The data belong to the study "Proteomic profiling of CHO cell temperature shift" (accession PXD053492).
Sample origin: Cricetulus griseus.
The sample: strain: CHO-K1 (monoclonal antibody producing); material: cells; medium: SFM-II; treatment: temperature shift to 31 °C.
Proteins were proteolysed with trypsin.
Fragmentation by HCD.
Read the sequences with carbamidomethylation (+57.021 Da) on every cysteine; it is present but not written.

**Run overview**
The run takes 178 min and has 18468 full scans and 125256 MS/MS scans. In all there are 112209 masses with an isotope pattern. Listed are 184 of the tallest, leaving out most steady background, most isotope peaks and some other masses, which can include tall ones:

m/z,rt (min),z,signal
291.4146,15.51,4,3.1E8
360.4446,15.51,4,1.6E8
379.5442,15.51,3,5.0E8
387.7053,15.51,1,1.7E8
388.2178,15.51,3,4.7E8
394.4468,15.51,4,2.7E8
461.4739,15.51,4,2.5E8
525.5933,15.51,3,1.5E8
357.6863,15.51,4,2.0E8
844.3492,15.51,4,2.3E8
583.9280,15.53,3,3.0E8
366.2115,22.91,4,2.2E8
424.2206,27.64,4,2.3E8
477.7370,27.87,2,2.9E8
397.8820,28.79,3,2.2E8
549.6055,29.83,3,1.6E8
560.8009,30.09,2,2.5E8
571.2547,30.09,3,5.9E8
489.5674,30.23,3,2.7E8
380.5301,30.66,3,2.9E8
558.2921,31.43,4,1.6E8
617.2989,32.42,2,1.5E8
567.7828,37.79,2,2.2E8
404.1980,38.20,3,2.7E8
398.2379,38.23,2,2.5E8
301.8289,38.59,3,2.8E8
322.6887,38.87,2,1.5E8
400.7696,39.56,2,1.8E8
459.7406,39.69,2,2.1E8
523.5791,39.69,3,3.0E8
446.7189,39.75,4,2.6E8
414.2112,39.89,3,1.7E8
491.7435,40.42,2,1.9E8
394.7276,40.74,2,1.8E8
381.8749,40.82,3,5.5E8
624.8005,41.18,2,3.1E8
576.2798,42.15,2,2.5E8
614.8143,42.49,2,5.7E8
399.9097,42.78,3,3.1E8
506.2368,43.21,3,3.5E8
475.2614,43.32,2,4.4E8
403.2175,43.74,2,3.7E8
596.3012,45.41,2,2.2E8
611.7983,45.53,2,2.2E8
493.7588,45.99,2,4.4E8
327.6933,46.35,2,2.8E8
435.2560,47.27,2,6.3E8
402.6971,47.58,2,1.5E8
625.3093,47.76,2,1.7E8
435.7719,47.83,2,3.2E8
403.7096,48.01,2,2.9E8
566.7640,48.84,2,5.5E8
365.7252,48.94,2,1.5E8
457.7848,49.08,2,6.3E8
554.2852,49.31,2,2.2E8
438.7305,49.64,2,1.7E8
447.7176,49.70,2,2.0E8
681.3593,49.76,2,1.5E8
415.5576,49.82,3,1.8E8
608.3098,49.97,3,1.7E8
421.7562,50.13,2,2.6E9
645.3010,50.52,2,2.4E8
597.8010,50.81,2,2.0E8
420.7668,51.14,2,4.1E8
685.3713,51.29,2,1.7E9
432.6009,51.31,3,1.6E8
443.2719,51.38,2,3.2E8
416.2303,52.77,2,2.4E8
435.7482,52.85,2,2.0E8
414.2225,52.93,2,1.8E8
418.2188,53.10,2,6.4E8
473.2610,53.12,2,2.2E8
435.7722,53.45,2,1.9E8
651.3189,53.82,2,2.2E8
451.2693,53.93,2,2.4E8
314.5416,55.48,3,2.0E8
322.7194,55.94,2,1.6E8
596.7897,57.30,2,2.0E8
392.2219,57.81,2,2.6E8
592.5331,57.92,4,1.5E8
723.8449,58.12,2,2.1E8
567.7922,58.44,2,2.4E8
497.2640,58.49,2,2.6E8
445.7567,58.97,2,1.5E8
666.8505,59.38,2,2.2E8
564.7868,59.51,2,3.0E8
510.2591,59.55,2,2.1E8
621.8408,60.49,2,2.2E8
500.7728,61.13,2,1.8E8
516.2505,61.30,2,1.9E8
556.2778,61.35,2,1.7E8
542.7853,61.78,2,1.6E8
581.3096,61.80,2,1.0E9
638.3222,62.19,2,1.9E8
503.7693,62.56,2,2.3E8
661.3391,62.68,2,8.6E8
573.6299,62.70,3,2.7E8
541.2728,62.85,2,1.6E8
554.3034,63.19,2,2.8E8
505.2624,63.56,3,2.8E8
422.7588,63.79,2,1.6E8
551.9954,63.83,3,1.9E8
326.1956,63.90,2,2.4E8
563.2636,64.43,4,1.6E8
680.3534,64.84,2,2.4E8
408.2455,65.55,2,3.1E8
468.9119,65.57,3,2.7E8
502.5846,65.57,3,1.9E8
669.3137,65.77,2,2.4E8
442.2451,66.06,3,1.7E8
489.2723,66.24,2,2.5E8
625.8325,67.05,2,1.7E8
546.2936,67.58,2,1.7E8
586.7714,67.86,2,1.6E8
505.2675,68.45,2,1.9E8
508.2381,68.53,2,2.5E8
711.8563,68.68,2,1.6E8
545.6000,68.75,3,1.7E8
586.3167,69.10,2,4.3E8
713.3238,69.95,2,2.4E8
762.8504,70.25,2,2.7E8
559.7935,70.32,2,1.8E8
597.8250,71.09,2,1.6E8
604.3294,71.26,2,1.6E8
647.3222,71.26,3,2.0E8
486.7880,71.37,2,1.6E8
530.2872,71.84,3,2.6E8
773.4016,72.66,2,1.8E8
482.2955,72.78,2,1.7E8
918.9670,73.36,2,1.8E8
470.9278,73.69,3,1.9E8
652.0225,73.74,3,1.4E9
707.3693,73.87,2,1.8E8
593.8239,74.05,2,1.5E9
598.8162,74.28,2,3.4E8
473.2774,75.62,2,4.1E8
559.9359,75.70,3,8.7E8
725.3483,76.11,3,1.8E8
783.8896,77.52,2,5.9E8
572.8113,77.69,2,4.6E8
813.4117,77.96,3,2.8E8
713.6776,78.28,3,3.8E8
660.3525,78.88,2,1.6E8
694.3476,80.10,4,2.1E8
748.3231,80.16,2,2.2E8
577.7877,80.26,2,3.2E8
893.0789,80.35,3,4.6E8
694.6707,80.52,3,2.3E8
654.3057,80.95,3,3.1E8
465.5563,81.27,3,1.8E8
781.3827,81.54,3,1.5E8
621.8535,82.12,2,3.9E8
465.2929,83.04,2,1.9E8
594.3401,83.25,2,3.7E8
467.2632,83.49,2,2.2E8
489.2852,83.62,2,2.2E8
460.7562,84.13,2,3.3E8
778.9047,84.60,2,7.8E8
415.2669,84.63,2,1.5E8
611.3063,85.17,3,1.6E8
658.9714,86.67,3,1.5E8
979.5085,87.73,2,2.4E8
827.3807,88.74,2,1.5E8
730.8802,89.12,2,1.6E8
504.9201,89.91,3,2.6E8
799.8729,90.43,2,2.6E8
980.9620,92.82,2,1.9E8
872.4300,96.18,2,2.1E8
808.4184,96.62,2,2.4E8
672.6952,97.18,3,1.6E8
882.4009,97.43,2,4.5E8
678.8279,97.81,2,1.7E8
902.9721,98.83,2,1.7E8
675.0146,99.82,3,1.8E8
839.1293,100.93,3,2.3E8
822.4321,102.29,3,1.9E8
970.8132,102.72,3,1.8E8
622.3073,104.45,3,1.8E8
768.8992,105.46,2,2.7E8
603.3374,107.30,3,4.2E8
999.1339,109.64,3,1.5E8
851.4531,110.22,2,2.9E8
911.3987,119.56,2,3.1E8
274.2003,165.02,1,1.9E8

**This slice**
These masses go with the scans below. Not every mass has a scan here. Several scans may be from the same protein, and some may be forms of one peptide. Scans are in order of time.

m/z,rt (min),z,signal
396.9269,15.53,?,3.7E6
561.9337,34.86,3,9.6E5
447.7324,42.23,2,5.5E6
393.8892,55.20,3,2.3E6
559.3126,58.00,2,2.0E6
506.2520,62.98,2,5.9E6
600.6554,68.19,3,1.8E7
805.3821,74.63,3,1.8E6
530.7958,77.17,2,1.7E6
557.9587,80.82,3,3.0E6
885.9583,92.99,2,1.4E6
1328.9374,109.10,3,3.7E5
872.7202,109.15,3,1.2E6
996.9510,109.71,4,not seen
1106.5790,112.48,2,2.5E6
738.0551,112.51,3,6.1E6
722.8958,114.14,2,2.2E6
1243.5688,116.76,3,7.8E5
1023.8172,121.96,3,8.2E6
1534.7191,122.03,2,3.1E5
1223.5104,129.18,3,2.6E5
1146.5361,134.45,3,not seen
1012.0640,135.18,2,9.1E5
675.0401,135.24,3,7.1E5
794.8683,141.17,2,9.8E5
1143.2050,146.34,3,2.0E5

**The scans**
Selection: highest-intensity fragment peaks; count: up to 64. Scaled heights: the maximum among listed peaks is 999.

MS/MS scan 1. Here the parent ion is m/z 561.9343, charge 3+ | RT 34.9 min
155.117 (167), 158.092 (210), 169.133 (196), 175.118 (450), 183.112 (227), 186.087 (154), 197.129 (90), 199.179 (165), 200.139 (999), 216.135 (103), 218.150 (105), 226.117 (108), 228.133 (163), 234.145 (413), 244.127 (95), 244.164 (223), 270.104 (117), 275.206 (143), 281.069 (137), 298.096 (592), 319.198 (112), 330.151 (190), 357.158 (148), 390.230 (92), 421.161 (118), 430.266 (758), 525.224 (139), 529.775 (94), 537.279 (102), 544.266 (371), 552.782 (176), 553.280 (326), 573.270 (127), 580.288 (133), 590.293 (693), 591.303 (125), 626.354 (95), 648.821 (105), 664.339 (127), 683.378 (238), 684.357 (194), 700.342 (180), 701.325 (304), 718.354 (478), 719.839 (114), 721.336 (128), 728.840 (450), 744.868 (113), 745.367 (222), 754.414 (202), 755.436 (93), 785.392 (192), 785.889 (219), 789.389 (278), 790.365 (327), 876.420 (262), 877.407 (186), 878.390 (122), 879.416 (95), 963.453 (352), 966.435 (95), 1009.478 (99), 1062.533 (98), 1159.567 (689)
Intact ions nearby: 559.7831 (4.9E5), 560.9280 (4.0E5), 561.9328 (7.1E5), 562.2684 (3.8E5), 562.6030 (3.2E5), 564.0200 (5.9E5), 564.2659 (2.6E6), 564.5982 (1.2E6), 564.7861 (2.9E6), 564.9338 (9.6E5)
Sequence: NLCHPVSSAQCPVSK
Posterior probability: 99%
Source protein: WD repeat-containing protein 73 (H671_3g8648, A0A061IG03)
Peaks accounted for:
int(PV-CO): 169.133
int(PV): 197.129
a2: 200.139
y2-H2O: 216.135
b2: 228.133
y2: 234.145
int(CH): 298.096
int(CPV): 357.158
y4: 430.266
b4: 525.224
y5-NH3: 573.270
y11 2+: 580.288
y5: 590.293
y12 2+: 648.821
y6-H2O: 700.342
y6-NH3: 701.325
y6: 718.354
y13-H2O 2+: 719.839
b6: 721.336
y13 2+: 728.840
y14 2+: 785.392
y14 2+ M+1: 785.889
y7: 789.389
b7-H2O: 790.365
y8: 876.420
b8-H2O: 877.407
b8-NH3: 878.390
y9: 963.453
b9: 966.435
y10: 1062.533
y11: 1159.567

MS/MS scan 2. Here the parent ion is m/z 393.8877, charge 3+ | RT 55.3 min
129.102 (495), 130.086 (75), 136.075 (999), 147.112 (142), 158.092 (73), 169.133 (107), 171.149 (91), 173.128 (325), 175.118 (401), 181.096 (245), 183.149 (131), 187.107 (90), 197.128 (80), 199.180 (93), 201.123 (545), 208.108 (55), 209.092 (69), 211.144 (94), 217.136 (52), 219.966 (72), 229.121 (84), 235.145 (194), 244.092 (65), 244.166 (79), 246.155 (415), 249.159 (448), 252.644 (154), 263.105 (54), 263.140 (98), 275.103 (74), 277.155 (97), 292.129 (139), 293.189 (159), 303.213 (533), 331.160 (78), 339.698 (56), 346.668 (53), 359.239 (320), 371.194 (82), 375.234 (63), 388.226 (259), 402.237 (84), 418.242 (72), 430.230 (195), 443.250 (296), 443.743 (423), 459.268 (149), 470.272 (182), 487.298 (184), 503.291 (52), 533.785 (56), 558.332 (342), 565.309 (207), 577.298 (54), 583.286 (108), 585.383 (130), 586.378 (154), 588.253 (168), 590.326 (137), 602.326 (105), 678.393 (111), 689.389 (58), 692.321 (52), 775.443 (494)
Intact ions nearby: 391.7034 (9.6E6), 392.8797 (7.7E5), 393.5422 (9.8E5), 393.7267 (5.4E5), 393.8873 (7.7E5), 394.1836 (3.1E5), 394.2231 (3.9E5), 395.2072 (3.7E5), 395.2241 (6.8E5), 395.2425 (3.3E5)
Sequence: LYQPLFDKR
Posterior probability: 99%
Source protein: Nucleosome assembly protein 1-like 1 (A0A8C2MME2)
Peaks accounted for:
immonium Y: 136.075
y1-NH3: 158.092
y1: 175.118
a2: 249.159
b2: 277.155
y2: 303.213
y5 2+: 339.698
y6 2+: 388.226
y3: 418.242
y7-H2O 2+: 443.250
y7-NH3 2+: 443.743
y8 2+: 533.785
y4: 565.309
p 2+: 590.326
y5: 678.393
y6: 775.443

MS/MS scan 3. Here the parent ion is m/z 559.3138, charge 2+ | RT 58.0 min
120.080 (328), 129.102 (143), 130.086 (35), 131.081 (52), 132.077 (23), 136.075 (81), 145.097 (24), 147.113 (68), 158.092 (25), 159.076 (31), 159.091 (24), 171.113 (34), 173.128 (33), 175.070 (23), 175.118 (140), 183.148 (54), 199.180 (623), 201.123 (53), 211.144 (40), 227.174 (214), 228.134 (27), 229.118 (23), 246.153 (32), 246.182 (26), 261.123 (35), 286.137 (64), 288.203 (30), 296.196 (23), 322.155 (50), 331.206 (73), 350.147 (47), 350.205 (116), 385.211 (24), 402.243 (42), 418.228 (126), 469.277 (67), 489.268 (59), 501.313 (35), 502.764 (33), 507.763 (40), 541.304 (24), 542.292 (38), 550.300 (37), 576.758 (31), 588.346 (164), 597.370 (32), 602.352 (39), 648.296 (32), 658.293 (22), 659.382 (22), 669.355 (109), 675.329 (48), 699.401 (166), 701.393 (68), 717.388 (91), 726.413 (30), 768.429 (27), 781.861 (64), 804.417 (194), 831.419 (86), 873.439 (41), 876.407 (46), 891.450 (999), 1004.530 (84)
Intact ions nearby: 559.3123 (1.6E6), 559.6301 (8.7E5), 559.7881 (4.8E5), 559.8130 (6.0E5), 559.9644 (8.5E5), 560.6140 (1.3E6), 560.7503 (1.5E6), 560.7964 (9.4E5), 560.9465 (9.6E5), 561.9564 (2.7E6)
Sequence: LLSSESVNLR
Posterior probability: 99%
Source protein: Interferon-related developmental regulator 2 (Ifrd2, A0A8C2LXX2)
Peaks accounted for:
y1-NH3: 158.092
int(LS-CO): 173.128
int(SS): 175.070
y1: 175.118
a2: 199.180
int(LS): 201.123
b2: 227.174
int(NL): 228.134
y2: 288.203
b3-H2O: 296.196
y3: 402.243
y4: 501.313
y5: 588.346
y6: 717.388
y7: 804.417
y8-H2O: 873.439
y8: 891.450
y9: 1004.530

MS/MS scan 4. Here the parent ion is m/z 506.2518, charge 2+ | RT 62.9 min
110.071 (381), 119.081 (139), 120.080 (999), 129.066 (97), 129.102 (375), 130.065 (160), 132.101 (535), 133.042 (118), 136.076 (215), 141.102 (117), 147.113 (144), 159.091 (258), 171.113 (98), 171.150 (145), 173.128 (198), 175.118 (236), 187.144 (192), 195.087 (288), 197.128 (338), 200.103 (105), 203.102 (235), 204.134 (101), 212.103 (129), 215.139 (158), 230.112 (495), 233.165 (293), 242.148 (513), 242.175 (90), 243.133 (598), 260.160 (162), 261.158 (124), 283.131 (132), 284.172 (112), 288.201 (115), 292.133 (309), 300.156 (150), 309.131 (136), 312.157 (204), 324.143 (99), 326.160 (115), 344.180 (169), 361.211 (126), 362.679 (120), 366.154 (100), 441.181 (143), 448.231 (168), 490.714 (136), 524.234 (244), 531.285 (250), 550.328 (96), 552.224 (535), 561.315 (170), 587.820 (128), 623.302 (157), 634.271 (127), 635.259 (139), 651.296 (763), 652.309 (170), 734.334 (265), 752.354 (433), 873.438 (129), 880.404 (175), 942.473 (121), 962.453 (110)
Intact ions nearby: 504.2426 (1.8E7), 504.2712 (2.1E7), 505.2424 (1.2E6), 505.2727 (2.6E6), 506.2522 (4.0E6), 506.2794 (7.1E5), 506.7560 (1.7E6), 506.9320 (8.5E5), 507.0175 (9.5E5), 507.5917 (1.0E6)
Sequence: GHNGWVTQI
Posterior probability: 99%
Source protein: Small ribosomal subunit protein RACK1 (Rack1, A0A8C2MBB0)
Peaks accounted for:
immonium H: 110.071
y1: 132.101
immonium W: 159.091
b2: 195.087
y2-H2O: 242.148
y2-NH3: 243.133
y2: 260.160
b3: 309.131
y3-NH3: 344.180
y3: 361.211
b4: 366.154
a5: 524.234
b5: 552.224
a6: 623.302
b6-NH3: 634.271
b6: 651.296
b7-H2O: 734.334
b7: 752.354
b8: 880.404

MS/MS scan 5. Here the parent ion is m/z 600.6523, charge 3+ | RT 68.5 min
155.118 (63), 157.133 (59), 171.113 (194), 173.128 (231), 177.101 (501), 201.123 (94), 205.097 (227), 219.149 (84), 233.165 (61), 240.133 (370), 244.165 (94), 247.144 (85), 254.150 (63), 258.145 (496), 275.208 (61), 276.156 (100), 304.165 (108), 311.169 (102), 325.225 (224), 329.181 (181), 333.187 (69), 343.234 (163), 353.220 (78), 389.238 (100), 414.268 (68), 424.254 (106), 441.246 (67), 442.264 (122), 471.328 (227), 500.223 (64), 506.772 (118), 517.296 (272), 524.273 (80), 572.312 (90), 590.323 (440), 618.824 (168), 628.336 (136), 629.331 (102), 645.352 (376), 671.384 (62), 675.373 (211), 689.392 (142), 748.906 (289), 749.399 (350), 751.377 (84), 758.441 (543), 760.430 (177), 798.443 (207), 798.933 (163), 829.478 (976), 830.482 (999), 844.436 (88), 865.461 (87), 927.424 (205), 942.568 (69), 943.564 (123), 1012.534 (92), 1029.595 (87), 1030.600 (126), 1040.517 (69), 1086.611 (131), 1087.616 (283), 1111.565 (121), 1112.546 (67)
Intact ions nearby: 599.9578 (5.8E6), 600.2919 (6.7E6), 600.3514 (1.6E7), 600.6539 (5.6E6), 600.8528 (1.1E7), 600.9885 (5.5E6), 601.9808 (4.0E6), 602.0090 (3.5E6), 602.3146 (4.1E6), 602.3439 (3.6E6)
Sequence: GFVFITYKEEDPVKK
Posterior probability: 85%
Source protein: Heterogeneous nuclear ribonucleoprotein A/B (Hnrnpab, A0A8C2LKX7)
Peaks accounted for:
a2: 177.101
b2: 205.097
y2: 275.208
b3: 304.165
y4: 471.328
y10 2+: 618.824
y11 2+: 675.373
y12 2+: 748.906
y13 2+: 798.443
y7: 844.436

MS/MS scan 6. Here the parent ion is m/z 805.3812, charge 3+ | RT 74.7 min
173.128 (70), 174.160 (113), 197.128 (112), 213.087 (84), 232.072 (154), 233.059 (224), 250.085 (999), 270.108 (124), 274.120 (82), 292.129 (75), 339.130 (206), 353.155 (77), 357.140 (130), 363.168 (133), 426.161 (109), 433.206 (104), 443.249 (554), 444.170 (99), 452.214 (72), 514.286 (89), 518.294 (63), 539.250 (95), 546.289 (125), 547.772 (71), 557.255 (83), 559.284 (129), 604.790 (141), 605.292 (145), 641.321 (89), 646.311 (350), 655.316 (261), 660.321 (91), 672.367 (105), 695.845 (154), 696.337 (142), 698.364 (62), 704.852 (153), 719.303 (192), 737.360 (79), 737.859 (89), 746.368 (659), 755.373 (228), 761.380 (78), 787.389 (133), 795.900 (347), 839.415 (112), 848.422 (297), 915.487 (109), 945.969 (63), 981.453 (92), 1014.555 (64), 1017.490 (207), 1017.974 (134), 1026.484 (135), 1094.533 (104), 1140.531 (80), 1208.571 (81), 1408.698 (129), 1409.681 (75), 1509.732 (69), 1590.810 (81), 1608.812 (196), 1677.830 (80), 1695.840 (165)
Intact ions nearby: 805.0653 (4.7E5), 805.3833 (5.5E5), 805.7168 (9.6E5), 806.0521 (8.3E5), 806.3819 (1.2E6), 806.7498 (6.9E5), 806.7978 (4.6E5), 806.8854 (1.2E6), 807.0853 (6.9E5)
Sequence: TNHIGHTGYLNTVTVSPDGSLCA
Posterior probability: 99%
Source protein: Small ribosomal subunit protein RACK1 (Rack1, A0A8C2MBB0)
Peaks accounted for:
int(PD): 213.087
y2-H2O: 232.072
y2: 250.085
int(PDG): 270.108
int(LC): 274.120
b3: 353.155
int(SPDG): 357.140
y3: 363.168
b10-NH3 2+: 539.250
b10 2+: 547.772
b11 2+: 604.790
b11 2+ M+1: 605.292
b12-H2O 2+: 646.311
b12 2+: 655.316
b6: 660.321
b13-H2O 2+: 695.845
b13-NH3 2+: 696.337
b13 2+: 704.852
y7: 719.303
b14-H2O 2+: 746.368
b14 2+: 755.373
b15-H2O 2+: 795.900
b16-H2O 2+: 839.415
b16 2+: 848.422
b9: 981.453
b20-H2O 2+: 1017.490
b20-NH3 2+: 1017.974
b20 2+: 1026.484
b10: 1094.533
b11: 1208.571
b13: 1408.698
b14: 1509.732
b15-H2O: 1590.810
b15: 1608.812
b16-H2O: 1677.830
b16: 1695.840

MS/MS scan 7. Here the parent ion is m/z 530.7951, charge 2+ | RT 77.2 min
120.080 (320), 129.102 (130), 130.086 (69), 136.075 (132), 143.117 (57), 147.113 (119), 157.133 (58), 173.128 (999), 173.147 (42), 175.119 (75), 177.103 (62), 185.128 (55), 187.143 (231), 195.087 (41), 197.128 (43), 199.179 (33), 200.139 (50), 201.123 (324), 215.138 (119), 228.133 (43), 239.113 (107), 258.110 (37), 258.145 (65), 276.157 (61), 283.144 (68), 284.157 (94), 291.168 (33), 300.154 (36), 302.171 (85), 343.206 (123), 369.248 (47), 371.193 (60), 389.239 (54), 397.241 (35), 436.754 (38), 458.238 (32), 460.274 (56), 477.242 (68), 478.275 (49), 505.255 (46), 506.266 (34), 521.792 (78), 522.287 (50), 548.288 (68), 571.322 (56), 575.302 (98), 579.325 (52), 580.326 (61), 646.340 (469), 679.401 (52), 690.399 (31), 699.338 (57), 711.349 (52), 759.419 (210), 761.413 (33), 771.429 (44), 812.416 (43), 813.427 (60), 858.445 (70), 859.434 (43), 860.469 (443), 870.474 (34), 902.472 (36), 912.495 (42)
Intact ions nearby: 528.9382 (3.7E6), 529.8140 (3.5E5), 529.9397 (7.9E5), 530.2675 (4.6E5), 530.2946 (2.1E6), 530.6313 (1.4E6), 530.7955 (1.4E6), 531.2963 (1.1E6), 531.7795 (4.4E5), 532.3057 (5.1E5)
Sequence: SLTLADALEK
Posterior probability: 99%
Source protein: Interferon-related developmental regulator 2 (Ifrd2, A0A8C2LXX2)
Peaks accounted for:
y1-H2O: 129.102
y1-NH3: 130.086
y1: 147.113
int(LA-CO): 157.133
a2: 173.128
int(LA): 185.128
int(LT-CO): 187.143
int(LT-H2O): 197.128
b2: 201.123
int(LT): 215.138
int(ADA): 258.110
y2-H2O: 258.145
y2: 276.157
b3-H2O: 284.157
int(LAD): 300.154
b3: 302.171
int(LADA): 371.193
y3: 389.239
b4-H2O: 397.241
y4: 460.274
y9-H2O 2+: 478.275
p-H2O 2+: 521.792
p-NH3 2+: 522.287
y5: 575.302
y6: 646.340
y7: 759.419
y8: 860.469

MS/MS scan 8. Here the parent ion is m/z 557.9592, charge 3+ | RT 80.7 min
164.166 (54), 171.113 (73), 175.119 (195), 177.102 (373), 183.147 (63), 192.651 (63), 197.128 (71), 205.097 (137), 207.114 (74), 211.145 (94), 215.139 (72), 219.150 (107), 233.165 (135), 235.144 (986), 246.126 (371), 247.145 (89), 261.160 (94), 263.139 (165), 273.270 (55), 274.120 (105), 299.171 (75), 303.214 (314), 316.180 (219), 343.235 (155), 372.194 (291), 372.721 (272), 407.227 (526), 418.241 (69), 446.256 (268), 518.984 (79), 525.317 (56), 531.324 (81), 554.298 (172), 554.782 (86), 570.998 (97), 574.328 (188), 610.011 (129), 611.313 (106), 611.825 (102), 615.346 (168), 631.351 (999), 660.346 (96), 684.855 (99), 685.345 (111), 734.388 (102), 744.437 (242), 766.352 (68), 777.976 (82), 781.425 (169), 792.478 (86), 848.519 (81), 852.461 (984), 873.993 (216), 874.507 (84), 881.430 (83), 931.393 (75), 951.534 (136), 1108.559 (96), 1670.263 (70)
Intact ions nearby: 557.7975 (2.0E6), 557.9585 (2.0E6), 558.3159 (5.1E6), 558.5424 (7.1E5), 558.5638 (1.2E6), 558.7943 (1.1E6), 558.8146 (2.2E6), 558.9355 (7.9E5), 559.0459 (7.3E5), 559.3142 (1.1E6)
Relative to scan 5, this peptide measures about 128.08 Da lighter. Shared peaks include scan 5's b2. Shifted by that mass, divided by the ion's charge: scan 5's y10 2+ to 554.782 (y9 2+ here), y12 2+ to 684.855 (y11 2+ here), y13 2+ to 734.388 (y12 2+ here).
Sequence: GFVFITYKEEDPVK
Posterior probability: 90%
Source protein: Heterogeneous nuclear ribonucleoprotein A/B (Hnrnpab, A0A8C2LKX7)
Peaks accounted for:
a2: 177.102
b2: 205.097
y3: 343.235
y9 2+: 554.782
y10 2+: 611.313
y11 2+: 684.855
y12 2+: 734.388
y9: 1108.559
Likely also present: YVANLFPYK (2+), giving b2 263.139, y3 407.227, y4 554.298, y6 781.425, y7 852.461, y8 951.534

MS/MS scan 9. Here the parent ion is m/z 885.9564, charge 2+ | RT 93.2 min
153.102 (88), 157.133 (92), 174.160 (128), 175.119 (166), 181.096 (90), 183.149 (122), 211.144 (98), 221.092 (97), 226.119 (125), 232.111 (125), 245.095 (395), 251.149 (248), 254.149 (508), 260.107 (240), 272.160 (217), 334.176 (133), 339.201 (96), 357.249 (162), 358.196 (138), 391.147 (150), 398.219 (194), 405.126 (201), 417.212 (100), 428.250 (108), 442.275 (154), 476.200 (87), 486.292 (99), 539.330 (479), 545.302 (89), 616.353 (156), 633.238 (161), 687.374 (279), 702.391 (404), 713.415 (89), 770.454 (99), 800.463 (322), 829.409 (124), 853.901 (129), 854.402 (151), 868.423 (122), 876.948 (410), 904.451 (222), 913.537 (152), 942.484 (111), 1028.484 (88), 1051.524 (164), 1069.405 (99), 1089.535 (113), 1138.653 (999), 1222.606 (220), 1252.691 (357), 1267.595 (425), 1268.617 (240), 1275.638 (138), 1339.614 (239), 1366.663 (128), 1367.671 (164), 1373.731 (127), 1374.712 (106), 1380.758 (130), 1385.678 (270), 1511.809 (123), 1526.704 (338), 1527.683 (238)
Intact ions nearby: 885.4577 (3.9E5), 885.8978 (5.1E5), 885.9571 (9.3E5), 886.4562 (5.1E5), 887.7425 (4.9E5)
Sequence: QMMQNPQILAALQER
Posterior probability: 98%
Source protein: Nucleosome assembly protein 1-like 1 (A0A8C2MME2)
Peaks accounted for:
y1: 175.119
a2: 232.111
b2: 260.107
int(PQI): 339.201
b3: 391.147
y4: 545.302
y5: 616.353
b5: 633.238
y6: 687.374
y7: 800.463
p-H2O 2+: 876.948
y8: 913.537
y10: 1138.653
y11: 1252.691
y12: 1380.758
y13: 1511.809

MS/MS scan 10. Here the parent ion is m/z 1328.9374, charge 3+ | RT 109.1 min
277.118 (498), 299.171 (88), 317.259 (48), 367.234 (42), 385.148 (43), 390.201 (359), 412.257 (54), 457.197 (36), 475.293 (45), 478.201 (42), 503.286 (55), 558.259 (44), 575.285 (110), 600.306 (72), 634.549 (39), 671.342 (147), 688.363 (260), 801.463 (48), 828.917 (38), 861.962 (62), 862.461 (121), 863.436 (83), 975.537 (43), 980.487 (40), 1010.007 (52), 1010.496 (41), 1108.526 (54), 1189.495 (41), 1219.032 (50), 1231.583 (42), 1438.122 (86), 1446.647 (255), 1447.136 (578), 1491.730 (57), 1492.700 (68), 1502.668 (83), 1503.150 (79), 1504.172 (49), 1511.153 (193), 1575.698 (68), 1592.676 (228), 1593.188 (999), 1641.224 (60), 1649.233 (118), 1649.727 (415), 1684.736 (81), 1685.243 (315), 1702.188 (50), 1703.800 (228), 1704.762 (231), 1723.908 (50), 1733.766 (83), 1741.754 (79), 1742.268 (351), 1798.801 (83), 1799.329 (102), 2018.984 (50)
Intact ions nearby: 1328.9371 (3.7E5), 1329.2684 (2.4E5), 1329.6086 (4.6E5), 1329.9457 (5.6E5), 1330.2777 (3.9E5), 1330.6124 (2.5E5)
Sequence: FEIINAIYEPTEEECEWKPDEEEEISEELKEK
Posterior probability: 90%
Source protein: Nucleosome assembly protein 1-like 1 (A0A8C2MME2)
Peaks accounted for:
b2: 277.118
int(INA): 299.171
b3: 390.201
int(IINA): 412.257
a4: 475.293
b4: 503.286
b5-NH3: 600.306
b6-NH3: 671.342
b6: 688.363
b7: 801.463
y7: 862.461
y8: 975.537
y23-NH3 2+: 1438.122
y23 2+: 1446.647
y12: 1491.730
y24-NH3 2+: 1502.668
y24 2+: 1511.153
y25 2+: 1592.676
y26 2+: 1649.233
y26 2+ M+1: 1649.727
y27 2+: 1684.736
y27 2+ M+1: 1685.243
y14: 1703.800
y28 2+: 1741.754

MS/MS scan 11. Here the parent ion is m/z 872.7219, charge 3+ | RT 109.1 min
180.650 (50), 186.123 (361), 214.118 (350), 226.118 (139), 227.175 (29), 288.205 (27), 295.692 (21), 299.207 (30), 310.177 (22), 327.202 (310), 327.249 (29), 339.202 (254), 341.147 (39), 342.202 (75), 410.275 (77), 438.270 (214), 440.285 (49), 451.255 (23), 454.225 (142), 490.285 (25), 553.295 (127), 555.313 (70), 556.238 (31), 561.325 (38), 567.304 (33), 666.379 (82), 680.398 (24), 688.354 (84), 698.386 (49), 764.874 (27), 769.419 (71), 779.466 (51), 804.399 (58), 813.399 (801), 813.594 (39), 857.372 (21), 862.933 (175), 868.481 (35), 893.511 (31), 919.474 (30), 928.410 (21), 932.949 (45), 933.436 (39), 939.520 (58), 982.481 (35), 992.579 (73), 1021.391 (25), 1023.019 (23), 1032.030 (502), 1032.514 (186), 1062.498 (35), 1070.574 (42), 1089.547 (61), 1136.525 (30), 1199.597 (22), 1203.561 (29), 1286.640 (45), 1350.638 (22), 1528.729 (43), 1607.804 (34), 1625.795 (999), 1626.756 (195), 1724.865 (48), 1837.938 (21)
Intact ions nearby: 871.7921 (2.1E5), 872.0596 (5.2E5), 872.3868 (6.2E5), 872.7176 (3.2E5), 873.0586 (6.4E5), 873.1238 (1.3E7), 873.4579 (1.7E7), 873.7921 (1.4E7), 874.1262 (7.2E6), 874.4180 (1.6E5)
Sequence: no confident match
Some peaks fit a peptide that may have been co-isolated: NVLLDPQLVPGGGASEMAVAHALTEK (3+), giving b2 214.118, b3 327.202, b4 440.285, y4 490.285, b5 555.313, y5 561.325, y6 698.386, y7 769.419, b8 893.511, y9 939.520, b9 992.579, y12 1286.640, y17 1625.795, y18 1724.865, y19 1837.938

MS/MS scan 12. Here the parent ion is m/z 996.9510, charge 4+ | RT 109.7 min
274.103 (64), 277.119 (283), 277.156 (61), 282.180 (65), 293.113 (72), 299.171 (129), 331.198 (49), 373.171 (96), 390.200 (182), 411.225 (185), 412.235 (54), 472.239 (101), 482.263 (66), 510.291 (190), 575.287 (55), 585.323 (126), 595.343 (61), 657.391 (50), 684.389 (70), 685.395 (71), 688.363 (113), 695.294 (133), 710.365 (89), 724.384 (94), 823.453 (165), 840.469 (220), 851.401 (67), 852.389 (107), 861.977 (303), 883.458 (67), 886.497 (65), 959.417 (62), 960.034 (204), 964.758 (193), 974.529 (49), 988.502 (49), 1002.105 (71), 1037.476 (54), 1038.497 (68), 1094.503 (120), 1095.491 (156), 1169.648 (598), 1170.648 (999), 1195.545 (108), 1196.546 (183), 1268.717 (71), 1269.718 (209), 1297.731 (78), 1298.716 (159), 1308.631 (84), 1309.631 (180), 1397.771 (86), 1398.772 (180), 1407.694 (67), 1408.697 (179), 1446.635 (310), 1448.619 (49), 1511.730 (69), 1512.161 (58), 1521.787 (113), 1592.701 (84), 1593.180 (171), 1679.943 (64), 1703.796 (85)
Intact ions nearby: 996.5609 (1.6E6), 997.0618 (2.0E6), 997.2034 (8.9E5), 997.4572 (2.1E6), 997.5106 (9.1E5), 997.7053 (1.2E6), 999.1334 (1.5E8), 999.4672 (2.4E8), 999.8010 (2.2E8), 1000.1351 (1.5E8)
The same neutral mass as scan 10, at another charge. Shared peaks include that scan's b2, b3, b6, y14, y23 2+ and y25 2+.
Sequence: FEIINAIYEPTEEECEWKPDEEEEISEELKEK
Posterior probability: 60%
Source protein: Nucleosome assembly protein 1-like 1 (A0A8C2MME2), if the peptide is right
Peaks accounted for:
b2: 277.119
b3: 390.200
b6: 688.363
y14 2+: 852.389
y23 3+: 964.758
y23 2+: 1446.635
y25 2+: 1592.701
y14: 1703.796
Likely also present: EALPALEVPVSPVTTAEIR (2+), giving b4 411.225, b5 482.263, b6 595.343, b7 724.384, b8 823.453, y8 886.497, y11 1169.648, y12 1268.717, y13 1397.771

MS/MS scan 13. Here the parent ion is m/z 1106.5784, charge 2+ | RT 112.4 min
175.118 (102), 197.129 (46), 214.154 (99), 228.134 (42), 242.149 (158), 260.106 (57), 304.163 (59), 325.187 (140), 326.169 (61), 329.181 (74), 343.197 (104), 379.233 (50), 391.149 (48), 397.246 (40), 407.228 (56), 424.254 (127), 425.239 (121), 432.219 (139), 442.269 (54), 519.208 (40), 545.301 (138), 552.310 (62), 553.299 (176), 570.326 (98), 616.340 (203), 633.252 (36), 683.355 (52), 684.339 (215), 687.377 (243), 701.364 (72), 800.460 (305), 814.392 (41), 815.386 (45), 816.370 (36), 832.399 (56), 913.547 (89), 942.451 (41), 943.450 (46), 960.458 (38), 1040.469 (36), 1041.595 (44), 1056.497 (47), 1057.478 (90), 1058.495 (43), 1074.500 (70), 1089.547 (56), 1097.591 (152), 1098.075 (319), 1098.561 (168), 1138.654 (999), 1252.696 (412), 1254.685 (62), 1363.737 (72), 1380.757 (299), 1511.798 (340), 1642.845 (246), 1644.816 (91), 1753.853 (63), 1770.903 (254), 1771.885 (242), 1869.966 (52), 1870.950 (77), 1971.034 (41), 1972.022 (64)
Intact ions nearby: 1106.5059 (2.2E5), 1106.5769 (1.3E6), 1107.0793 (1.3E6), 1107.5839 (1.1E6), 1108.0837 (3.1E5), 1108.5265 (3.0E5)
Against scan 9, this peptide measures about 441.24 Da heavier. The peaks in common include that scan's y5, y6, y7, y8, y10, y11, y12 and y13. Shifted by that mass: that scan's b2 to 701.364 (b6 here), b3 to 832.399 (b7 here), b5 to 1074.500 (b9 here).
Sequence: QLTVQMMQNPQILAALQER
Posterior probability: 99%
Source protein: Nucleosome assembly protein 1-like 1 (A0A8C2MME2)
Peaks accounted for:
y1: 175.118
a2: 214.154
int(VQ): 228.134
b2: 242.149
int(QM): 260.106
y2: 304.163
b3-H2O: 325.187
b3-NH3: 326.169
int(TVQ): 329.181
b3: 343.197
int(QMM): 391.149
b4-H2O: 424.254
b4-NH3: 425.239
y3: 432.219
b4: 442.269
int(QMMQ): 519.208
y4: 545.301
b5-H2O: 552.310
b5-NH3: 553.299
b5: 570.326
y5: 616.340
b6-H2O: 683.355
b6-NH3: 684.339
y6: 687.377
b6: 701.364
y7: 800.460
b7-H2O: 814.392
b7-NH3: 815.386
b7: 832.399
y8: 913.547
b8-H2O: 942.451
b8-NH3: 943.450
b8: 960.458
y9: 1041.595
b9-H2O: 1056.497
b9-NH3: 1057.478
b9: 1074.500
p-H2O 2+: 1097.591
p-NH3 2+: 1098.075
y10: 1138.654
y11: 1252.696
y12-NH3: 1363.737
y12: 1380.757
y13: 1511.798
y14: 1642.845
y15-NH3: 1753.853
y15: 1770.903
y16: 1869.966
y17: 1971.034
y17 M+1: 1972.022

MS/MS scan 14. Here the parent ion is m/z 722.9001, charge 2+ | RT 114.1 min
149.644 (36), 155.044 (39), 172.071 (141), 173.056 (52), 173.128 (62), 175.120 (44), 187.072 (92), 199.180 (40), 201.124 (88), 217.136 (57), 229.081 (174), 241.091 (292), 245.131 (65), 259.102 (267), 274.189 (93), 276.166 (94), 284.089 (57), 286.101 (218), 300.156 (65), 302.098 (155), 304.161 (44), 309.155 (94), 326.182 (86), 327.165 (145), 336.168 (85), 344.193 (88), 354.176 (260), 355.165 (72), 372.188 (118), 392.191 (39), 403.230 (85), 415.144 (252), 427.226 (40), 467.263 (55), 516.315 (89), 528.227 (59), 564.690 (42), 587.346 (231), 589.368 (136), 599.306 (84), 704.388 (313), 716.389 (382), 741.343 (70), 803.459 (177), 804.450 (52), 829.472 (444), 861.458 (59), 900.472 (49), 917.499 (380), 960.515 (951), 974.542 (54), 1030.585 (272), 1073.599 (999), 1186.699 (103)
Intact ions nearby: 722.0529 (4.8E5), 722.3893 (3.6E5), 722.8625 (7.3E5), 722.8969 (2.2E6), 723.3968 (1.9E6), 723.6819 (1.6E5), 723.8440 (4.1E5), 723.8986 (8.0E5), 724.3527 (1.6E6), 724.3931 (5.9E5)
Sequence: GNSIIMLEALERV
Posterior probability: 90%
Source protein: Small nuclear ribonucleoprotein G (I79_015729, G3HXK5)
Peaks accounted for:
b2-NH3: 155.044
b2: 172.071
int(SI-CO): 173.128
int(SI): 201.124
int(IM-CO): 217.136
b3-H2O: 241.091
int(IM): 245.131
b3: 259.102
y2: 274.189
a4: 344.193
b4-H2O: 354.176
b4-NH3: 355.165
b4: 372.188
y3: 403.230
b5-H2O: 467.263
y4: 516.315
y5: 587.346
y6: 716.389
y7: 829.472
y8: 960.515
y9: 1073.599
y10: 1186.699

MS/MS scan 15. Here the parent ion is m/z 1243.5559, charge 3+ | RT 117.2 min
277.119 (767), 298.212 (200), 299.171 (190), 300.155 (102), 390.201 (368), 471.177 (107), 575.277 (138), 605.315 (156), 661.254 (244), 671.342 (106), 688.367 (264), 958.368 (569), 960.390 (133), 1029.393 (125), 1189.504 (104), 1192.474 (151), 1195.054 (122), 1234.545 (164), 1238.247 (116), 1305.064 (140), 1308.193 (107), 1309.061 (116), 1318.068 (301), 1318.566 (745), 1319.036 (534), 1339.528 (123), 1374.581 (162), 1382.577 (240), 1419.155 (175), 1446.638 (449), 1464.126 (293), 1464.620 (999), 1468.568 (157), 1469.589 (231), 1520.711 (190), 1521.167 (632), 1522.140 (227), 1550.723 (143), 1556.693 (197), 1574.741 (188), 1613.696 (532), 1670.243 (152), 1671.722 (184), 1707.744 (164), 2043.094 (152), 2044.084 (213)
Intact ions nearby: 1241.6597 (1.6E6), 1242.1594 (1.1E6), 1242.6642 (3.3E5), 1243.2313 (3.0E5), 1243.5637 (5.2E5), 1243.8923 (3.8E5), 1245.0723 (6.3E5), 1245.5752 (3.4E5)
Sequence: no reliable match

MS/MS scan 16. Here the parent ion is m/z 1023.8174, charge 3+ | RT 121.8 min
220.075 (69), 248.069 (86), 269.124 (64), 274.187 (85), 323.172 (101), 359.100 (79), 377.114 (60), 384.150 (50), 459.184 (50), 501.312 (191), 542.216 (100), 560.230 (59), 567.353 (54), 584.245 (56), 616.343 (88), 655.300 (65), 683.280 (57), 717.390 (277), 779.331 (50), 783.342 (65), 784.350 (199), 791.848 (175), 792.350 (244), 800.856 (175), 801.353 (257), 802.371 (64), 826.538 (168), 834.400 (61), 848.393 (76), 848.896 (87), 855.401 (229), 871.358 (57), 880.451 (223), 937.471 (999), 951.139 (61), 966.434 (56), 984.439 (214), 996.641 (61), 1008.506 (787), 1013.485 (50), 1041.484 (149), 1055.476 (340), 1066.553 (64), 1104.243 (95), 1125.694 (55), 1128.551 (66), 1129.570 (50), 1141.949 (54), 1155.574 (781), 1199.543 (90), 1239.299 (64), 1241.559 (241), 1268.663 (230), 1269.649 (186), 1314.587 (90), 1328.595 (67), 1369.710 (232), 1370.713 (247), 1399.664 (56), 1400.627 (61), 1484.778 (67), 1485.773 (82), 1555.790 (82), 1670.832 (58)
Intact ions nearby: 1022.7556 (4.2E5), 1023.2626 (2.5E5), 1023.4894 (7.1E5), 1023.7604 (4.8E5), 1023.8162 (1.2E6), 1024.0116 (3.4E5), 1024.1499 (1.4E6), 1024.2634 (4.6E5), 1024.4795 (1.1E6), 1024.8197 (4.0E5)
Sequence: AEPPQCTSLAWSADGQTLFAGYTDNLVR picked at isotope +1
Posterior probability: 90%
Source protein: Small ribosomal subunit protein RACK1 (Rack1, A0A8C2MBB0)
Peaks accounted for:
y2: 274.187
int(PPQ): 323.172
y4: 501.312
int(PPQCT): 584.245
y5: 616.343
b6: 683.280
y6: 717.390
b8: 871.358
y7: 880.451
y8: 937.471
b9-H2O: 966.434
b9: 984.439
y9: 1008.506
b10: 1055.476
y10: 1155.574
b11: 1241.559
y11: 1268.663
b12: 1328.595
y12: 1369.710
y12 M+1: 1370.713

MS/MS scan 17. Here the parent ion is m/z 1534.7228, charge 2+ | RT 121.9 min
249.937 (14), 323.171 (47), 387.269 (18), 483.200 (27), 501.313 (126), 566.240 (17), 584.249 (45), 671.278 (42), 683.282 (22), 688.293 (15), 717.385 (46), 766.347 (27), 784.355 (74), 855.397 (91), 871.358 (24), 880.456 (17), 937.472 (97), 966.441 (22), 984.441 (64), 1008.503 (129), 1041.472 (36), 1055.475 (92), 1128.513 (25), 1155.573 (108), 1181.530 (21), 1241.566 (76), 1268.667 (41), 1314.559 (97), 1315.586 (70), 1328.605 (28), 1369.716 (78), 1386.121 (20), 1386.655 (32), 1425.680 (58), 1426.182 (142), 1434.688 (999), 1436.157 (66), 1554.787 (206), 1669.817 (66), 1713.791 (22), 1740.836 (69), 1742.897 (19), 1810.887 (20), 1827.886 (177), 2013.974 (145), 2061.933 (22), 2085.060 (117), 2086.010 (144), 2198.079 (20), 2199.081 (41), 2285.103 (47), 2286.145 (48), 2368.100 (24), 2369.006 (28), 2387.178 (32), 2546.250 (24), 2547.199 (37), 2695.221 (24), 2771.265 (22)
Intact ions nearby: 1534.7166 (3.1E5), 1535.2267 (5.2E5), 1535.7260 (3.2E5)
Sequence: AEPPQCTSLAWSADGQTLFAGYTDNLVR
Posterior probability: 99%
Source protein: Small ribosomal subunit protein RACK1 (Rack1, A0A8C2MBB0)
Peaks accounted for:
int(PPQ): 323.171
y3: 387.269
int(PPQC): 483.200
y4: 501.313
int(PPQCT): 584.249
int(PPQCTS): 671.278
b6: 683.282
y6: 717.385
b8: 871.358
y7: 880.456
y8: 937.472
b9-H2O: 966.441
b9: 984.441
y9: 1008.503
b10: 1055.475
y10: 1155.573
b11: 1241.566
y11: 1268.667
b12: 1328.605
y12: 1369.716
y26-H2O 2+: 1425.680
y26-NH3 2+: 1426.182
y26 2+: 1434.688
y14: 1554.787
y15: 1669.817
y16: 1740.836
y17-NH3: 1810.887
y17: 1827.886
y18: 2013.974
y20: 2198.079
y20 M+1: 2199.081
y21: 2285.103
y25: 2771.265

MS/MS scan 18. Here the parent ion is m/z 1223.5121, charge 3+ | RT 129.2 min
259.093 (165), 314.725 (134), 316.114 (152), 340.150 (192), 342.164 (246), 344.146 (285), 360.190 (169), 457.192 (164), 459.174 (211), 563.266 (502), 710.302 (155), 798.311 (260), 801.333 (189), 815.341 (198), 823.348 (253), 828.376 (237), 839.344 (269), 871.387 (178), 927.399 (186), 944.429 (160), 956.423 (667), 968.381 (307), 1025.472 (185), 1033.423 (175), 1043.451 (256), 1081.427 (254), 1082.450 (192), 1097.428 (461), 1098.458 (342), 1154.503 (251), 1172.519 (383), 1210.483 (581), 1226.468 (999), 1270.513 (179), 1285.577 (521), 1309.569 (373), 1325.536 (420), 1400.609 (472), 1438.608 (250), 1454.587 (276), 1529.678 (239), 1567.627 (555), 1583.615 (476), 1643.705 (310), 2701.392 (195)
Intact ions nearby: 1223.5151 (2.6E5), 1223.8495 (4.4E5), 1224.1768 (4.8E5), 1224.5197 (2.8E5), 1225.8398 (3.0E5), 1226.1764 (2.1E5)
Sequence: (ac)-ADIDNKEQSELDQDLDDVEEVEEEEM(ox)GEETK
Posterior probability: 99%
Source protein: Nucleosome assembly protein 1-like 1 (A0A8C2MME2)
Peaks accounted for:
int(EE): 259.093
int(GEE): 316.114
b3: 342.164
int(DID): 344.146
b4: 457.192
int(DLDD): 459.174
y5: 563.266
y6: 710.302
b7: 828.376
y7: 839.344
b16-H2O 2+: 927.399
b8: 956.423
y8: 968.381
b9-H2O: 1025.472
y9-CH4SO: 1033.423
b9: 1043.451
y9: 1097.428
b10-H2O: 1154.503
b10: 1172.519
y10: 1226.468
b11: 1285.577
y11: 1325.536
b12: 1400.609
y12: 1454.587
y13: 1583.615
b14: 1643.705

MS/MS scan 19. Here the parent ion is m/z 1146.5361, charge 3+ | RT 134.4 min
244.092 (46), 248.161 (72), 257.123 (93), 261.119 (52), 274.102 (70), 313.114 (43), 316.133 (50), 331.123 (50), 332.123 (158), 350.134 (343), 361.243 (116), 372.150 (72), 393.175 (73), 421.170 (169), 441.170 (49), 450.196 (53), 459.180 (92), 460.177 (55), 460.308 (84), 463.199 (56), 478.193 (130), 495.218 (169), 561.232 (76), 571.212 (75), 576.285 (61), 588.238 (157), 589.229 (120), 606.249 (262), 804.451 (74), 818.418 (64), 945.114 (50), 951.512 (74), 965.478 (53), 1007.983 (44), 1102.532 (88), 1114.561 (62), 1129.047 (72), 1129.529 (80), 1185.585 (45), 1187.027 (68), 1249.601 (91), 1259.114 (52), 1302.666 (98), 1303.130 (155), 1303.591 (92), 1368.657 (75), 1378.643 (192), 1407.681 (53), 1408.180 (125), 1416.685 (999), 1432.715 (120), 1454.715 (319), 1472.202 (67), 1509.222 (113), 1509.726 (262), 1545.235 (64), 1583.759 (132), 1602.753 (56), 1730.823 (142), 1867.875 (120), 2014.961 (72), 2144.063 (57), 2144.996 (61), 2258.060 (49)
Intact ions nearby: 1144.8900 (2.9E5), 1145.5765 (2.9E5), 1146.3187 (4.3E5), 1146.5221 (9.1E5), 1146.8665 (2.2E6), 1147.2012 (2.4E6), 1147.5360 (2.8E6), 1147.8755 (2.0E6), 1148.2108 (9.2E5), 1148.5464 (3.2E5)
Sequence: FSDAGQPMSFILEFHFEPNEYFTNEVLTK
Posterior probability: 99%
Source protein: Nucleosome assembly protein 1-like 1 (A0A8C2MME2)
Peaks accounted for:
int(NE): 244.092
y2: 248.161
int(AGQ): 257.123
int(SDA): 274.102
int(PMS): 316.133
int(SDAG): 331.123
b3-H2O: 332.123
b3: 350.134
y3: 361.243
int(DAGQ): 372.150
a4: 393.175
b4: 421.170
a5: 450.196
b5-H2O: 460.177
y4: 460.308
int(PMSF): 463.199
b5: 478.193
int(PMSFI): 576.285
b6-H2O: 588.238
b6-NH3: 589.229
b6: 606.249
y7: 804.451
y8: 951.512
y16 2+: 1007.983
y9: 1114.561
y18 2+: 1129.047
y19 2+: 1185.585
y20 2+: 1259.114
y23-H2O 2+: 1407.681
y23-NH3 2+: 1408.180
y23 2+: 1416.685
y12: 1454.715
y24-NH3 2+: 1472.202
y25 2+: 1509.222
y25 2+ M+1: 1509.726
y13: 1583.759
y14: 1730.823
y15: 1867.875
y16: 2014.961

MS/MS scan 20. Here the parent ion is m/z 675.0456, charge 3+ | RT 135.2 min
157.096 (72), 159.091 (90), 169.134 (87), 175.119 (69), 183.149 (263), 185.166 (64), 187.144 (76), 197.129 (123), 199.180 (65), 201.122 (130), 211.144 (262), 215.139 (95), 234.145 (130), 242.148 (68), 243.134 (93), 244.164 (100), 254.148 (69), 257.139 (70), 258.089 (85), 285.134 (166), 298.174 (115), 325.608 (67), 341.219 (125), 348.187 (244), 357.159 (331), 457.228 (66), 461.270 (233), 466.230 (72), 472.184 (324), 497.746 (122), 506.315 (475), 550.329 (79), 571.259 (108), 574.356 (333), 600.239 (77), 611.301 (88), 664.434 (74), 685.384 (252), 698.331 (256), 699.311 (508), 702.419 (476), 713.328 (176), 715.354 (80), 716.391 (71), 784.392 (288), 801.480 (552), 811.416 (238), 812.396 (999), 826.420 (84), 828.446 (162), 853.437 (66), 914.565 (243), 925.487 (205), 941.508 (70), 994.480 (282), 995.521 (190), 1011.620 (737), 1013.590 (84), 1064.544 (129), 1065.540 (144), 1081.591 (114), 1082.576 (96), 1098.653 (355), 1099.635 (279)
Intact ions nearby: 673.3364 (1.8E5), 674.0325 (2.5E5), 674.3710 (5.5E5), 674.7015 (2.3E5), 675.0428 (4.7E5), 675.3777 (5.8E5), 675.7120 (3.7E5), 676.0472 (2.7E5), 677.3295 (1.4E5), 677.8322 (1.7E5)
Sequence: VPCVDAGLISPLVQLLNSK
Posterior probability: 99%
Source protein: Rap1 GTPase-GDP dissociation stimulator 1 (Rap1gds1, A0A8C2MET5)
Peaks accounted for:
a2: 169.134
int(PL-CO): 183.149
b2: 197.129
int(IS): 201.122
int(PL): 211.144
y2: 234.145
int(QL): 242.148
int(PC): 258.089
int(ISP): 298.174
int(LVQ): 341.219
y3: 348.187
b3: 357.159
y4: 461.270
int(PCVD): 472.184
y9 2+: 506.315
b5: 571.259
y5: 574.356
y6-NH3: 685.384
b7: 699.311
y6: 702.419
y7: 801.480
b8: 812.396
y8: 914.565
b9: 925.487
y9: 1011.620
y10: 1098.653

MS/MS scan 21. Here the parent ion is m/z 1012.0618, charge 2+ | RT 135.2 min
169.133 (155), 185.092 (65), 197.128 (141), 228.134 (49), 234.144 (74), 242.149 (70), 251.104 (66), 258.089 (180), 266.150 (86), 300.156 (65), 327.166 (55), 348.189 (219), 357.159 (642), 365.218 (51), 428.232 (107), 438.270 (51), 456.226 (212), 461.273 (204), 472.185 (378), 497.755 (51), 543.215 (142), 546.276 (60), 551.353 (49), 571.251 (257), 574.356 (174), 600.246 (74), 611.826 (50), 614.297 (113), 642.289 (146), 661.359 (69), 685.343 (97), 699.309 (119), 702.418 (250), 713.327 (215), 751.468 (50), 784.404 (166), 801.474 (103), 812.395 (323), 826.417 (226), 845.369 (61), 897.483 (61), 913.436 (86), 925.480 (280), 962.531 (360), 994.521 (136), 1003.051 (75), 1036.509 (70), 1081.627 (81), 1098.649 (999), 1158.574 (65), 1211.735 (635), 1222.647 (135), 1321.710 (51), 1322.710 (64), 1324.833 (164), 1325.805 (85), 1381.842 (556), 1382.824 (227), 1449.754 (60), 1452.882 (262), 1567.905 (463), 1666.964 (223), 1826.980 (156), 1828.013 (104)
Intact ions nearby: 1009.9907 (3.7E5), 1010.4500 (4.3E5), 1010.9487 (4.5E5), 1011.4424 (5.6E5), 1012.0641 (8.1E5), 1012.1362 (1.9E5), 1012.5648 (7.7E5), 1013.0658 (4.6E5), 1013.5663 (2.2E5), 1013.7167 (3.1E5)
The same neutral mass as scan 20, in a different charge state and at about the same time. The peaks in common include that scan's b9, y2, y3, y4, y5, y6, y7 and y10.
Sequence: VPCVDAGLISPLVQLLNSK
Posterior probability: 99%
Source protein: Rap1 GTPase-GDP dissociation stimulator 1 (Rap1gds1, A0A8C2MET5)
Peaks accounted for:
a2: 169.133
int(SP): 185.092
b2: 197.128
int(VQ): 228.134
y2: 234.144
int(QL): 242.149
int(PC): 258.089
y3: 348.189
b3: 357.159
a4: 428.232
int(PLVQ): 438.270
b4: 456.226
y4: 461.273
int(PCVD): 472.185
int(PLVQL): 551.353
b5: 571.251
y5: 574.356
int(PCVDAG): 600.246
a6: 614.297
b6: 642.289
b7: 699.309
y6: 702.418
a8: 784.404
y7: 801.474
b8: 812.395
a9: 897.483
b9: 925.480
y18 2+: 962.531
p-H2O 2+: 1003.051
y10-NH3: 1081.627
y10: 1098.649
y11: 1211.735
b12: 1222.647
b13: 1321.710
b13 M+1: 1322.710
y12: 1324.833
y13: 1381.842
b14: 1449.754
y14: 1452.882
y15: 1567.905
y16: 1666.964
y17: 1826.980

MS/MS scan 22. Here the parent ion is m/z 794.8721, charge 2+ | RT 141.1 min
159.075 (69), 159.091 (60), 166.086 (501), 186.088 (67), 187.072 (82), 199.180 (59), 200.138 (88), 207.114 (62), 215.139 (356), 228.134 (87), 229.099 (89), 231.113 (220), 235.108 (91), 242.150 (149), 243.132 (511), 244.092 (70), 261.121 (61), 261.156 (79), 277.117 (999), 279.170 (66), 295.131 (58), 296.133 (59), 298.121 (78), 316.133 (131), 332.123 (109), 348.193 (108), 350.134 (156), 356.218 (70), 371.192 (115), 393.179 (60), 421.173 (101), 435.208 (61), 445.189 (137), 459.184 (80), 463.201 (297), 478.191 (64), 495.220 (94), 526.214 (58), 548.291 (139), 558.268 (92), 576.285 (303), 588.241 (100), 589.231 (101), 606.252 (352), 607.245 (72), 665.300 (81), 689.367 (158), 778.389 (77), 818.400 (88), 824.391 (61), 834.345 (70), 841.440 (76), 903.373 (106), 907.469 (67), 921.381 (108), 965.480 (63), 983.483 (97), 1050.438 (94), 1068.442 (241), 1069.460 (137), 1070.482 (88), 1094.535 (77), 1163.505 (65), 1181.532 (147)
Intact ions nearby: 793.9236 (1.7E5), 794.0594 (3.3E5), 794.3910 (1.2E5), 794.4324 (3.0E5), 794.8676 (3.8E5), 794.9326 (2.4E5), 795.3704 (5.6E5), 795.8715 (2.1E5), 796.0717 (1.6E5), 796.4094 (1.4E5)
Against scan 19, the neutral mass is about 1848.86 Da lighter. Shared peaks include scan 19's b3, b4, b5 and b6.
Sequence: FSDAGQPMSFILEF
Posterior probability: 99%
Source protein: Nucleosome assembly protein 1-like 1 (A0A8C2MME2)
Peaks accounted for:
int(DA-CO): 159.075
y1: 166.086
int(GQ): 186.088
int(DA): 187.072
a2: 207.114
int(LE-CO): 215.139
int(PM): 229.099
b2: 235.108
int(LE): 243.132
int(DAG): 244.092
y2-H2O: 277.117
y2: 295.131
int(PMS-H2O): 298.121
int(PMS): 316.133
b3-H2O: 332.123
int(SFI): 348.193
b3: 350.134
int(ILE): 356.218
a4: 393.179
b4: 421.173
int(PMSF): 463.201
b5: 478.191
int(PMSFI): 576.285
b6-H2O: 588.241
b6-NH3: 589.231
b6: 606.252
int(PMSFIL): 689.367
b8: 834.345
b9-H2O: 903.373
b9: 921.381
y8-H2O: 965.480
y8: 983.483
b10-H2O: 1050.438
b10: 1068.442
y9-NH3: 1094.535
b11-H2O: 1163.505
b11: 1181.532

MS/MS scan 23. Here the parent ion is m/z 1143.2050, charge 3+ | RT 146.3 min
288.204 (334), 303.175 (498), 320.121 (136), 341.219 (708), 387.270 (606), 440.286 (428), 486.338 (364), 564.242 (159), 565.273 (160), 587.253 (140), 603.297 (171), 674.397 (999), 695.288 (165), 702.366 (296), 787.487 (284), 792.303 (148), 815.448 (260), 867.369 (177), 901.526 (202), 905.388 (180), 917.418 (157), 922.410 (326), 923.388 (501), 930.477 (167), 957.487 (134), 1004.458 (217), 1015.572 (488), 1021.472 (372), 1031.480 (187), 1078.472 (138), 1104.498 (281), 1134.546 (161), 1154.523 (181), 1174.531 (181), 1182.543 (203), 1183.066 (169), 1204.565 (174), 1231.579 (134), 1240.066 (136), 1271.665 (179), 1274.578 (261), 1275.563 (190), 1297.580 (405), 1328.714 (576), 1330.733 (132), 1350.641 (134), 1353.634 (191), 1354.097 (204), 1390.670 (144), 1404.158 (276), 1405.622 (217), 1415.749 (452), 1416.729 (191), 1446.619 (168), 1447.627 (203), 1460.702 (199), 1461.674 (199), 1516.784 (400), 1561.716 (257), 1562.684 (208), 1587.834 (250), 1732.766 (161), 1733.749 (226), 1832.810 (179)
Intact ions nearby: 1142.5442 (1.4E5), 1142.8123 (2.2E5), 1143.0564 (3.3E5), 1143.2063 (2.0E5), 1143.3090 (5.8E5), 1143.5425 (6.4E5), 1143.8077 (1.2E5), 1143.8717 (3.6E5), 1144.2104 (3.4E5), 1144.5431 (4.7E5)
Sequence: FDPFMNLVIDECVEMATSGQQNNIGMVVIR
Posterior probability: 90%
Source protein: Small nuclear ribonucleoprotein G (I79_015729, G3HXK5)
Peaks accounted for:
y2: 288.204
y3: 387.270
int(NLVI): 440.286
y4: 486.338
int(PFMNL): 603.297
y6: 674.397
int(PFMNLV): 702.366
y7: 787.487
y8: 901.526
y9: 1015.572
y11: 1271.665
y12: 1328.714
y13: 1415.749
y14: 1516.784
b13-H2O: 1562.684
y15: 1587.834

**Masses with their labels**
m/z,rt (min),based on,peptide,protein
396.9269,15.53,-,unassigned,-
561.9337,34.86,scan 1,NLCHPVSSAQCPVSK,WD repeat-containing protein 73 (A0A061IG03)
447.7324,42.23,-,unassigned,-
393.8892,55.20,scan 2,LYQPLFDKR,Nucleosome assembly protein 1-like 1 (A0A8C2MME2)
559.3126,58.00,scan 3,LLSSESVNLR,Ifrd2
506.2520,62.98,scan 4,GHNGWVTQI,Rack1
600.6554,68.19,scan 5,GFVFITYKEEDPVKK,Hnrnpab
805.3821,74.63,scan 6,TNHIGHTGYLNTVTVSPDGSLCA,Rack1
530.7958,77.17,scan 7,SLTLADALEK,Ifrd2
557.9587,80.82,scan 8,GFVFITYKEEDPVK,Hnrnpab
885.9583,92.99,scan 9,QMMQNPQILAALQER,Nucleosome assembly protein 1-like 1 (A0A8C2MME2)
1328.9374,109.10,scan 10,FEIINAIYEPTEEECEWKPDEEEEISEELKEK,Nucleosome assembly protein 1-like 1 (A0A8C2MME2)
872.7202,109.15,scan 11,unassigned,-
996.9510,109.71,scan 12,FEIINAIYEPTEEECEWKPDEEEEISEELKEK (uncertain),"Nucleosome assembly protein 1-like 1 (A0A8C2MME2), if the peptide is right"
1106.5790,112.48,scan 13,QLTVQMMQNPQILAALQER,Nucleosome assembly protein 1-like 1 (A0A8C2MME2)
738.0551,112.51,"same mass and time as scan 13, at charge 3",QLTVQMMQNPQILAALQER,Nucleosome assembly protein 1-like 1 (A0A8C2MME2)
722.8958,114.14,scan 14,GNSIIMLEALERV,Small nuclear ribonucleoprotein G (G3HXK5)
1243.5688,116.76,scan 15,unassigned,-
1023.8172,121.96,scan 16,AEPPQCTSLAWSADGQTLFAGYTDNLVR picked at isotope +1,Rack1
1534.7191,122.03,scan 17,AEPPQCTSLAWSADGQTLFAGYTDNLVR,Rack1
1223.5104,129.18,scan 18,(ac)-ADIDNKEQSELDQDLDDVEEVEEEEM(ox)GEETK,Nucleosome assembly protein 1-like 1 (A0A8C2MME2)
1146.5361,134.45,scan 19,FSDAGQPMSFILEFHFEPNEYFTNEVLTK,Nucleosome assembly protein 1-like 1 (A0A8C2MME2)
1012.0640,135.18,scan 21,VPCVDAGLISPLVQLLNSK,Rap1gds1
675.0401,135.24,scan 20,VPCVDAGLISPLVQLLNSK,Rap1gds1
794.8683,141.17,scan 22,FSDAGQPMSFILEF,Nucleosome assembly protein 1-like 1 (A0A8C2MME2)
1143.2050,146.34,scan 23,FDPFMNLVIDECVEMATSGQQNNIGMVVIR,Small nuclear ribonucleoprotein G (G3HXK5)

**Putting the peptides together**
- Scans 2, 9, 10, 13, 18, 19 and 22: 7 peptides of Nucleosome assembly protein 1-like 1 (A0A8C2MME2). These scans cover residues 17-47, 52-70, 124-164 and 218-246 of its 406 residues. Scan 12 may belong here too.
- Scans 3 and 7: 2 peptides of Interferon-related developmental regulator 2 (Ifrd2, A0A8C2LXX2). These scans cover residues 116-125 and 267-276 of its 441 residues.
- Scans 4, 6, 16 and 17: 3 peptides of Small ribosomal subunit protein RACK1 (Rack1, A0A8C2MBB0). These scans cover residues 13-21, 186-208 and 281-308 of its 317 residues.
- Scans 5 and 8: 2 peptides of Heterogeneous nuclear ribonucleoprotein A/B (Hnrnpab, A0A8C2LKX7). These scans cover residues 201-215 of its 334 residues.
- Scans 14 and 23: 2 peptides of Small nuclear ribonucleoprotein G (I79_015729, G3HXK5). These scans cover residues 40-82 of its 82 residues.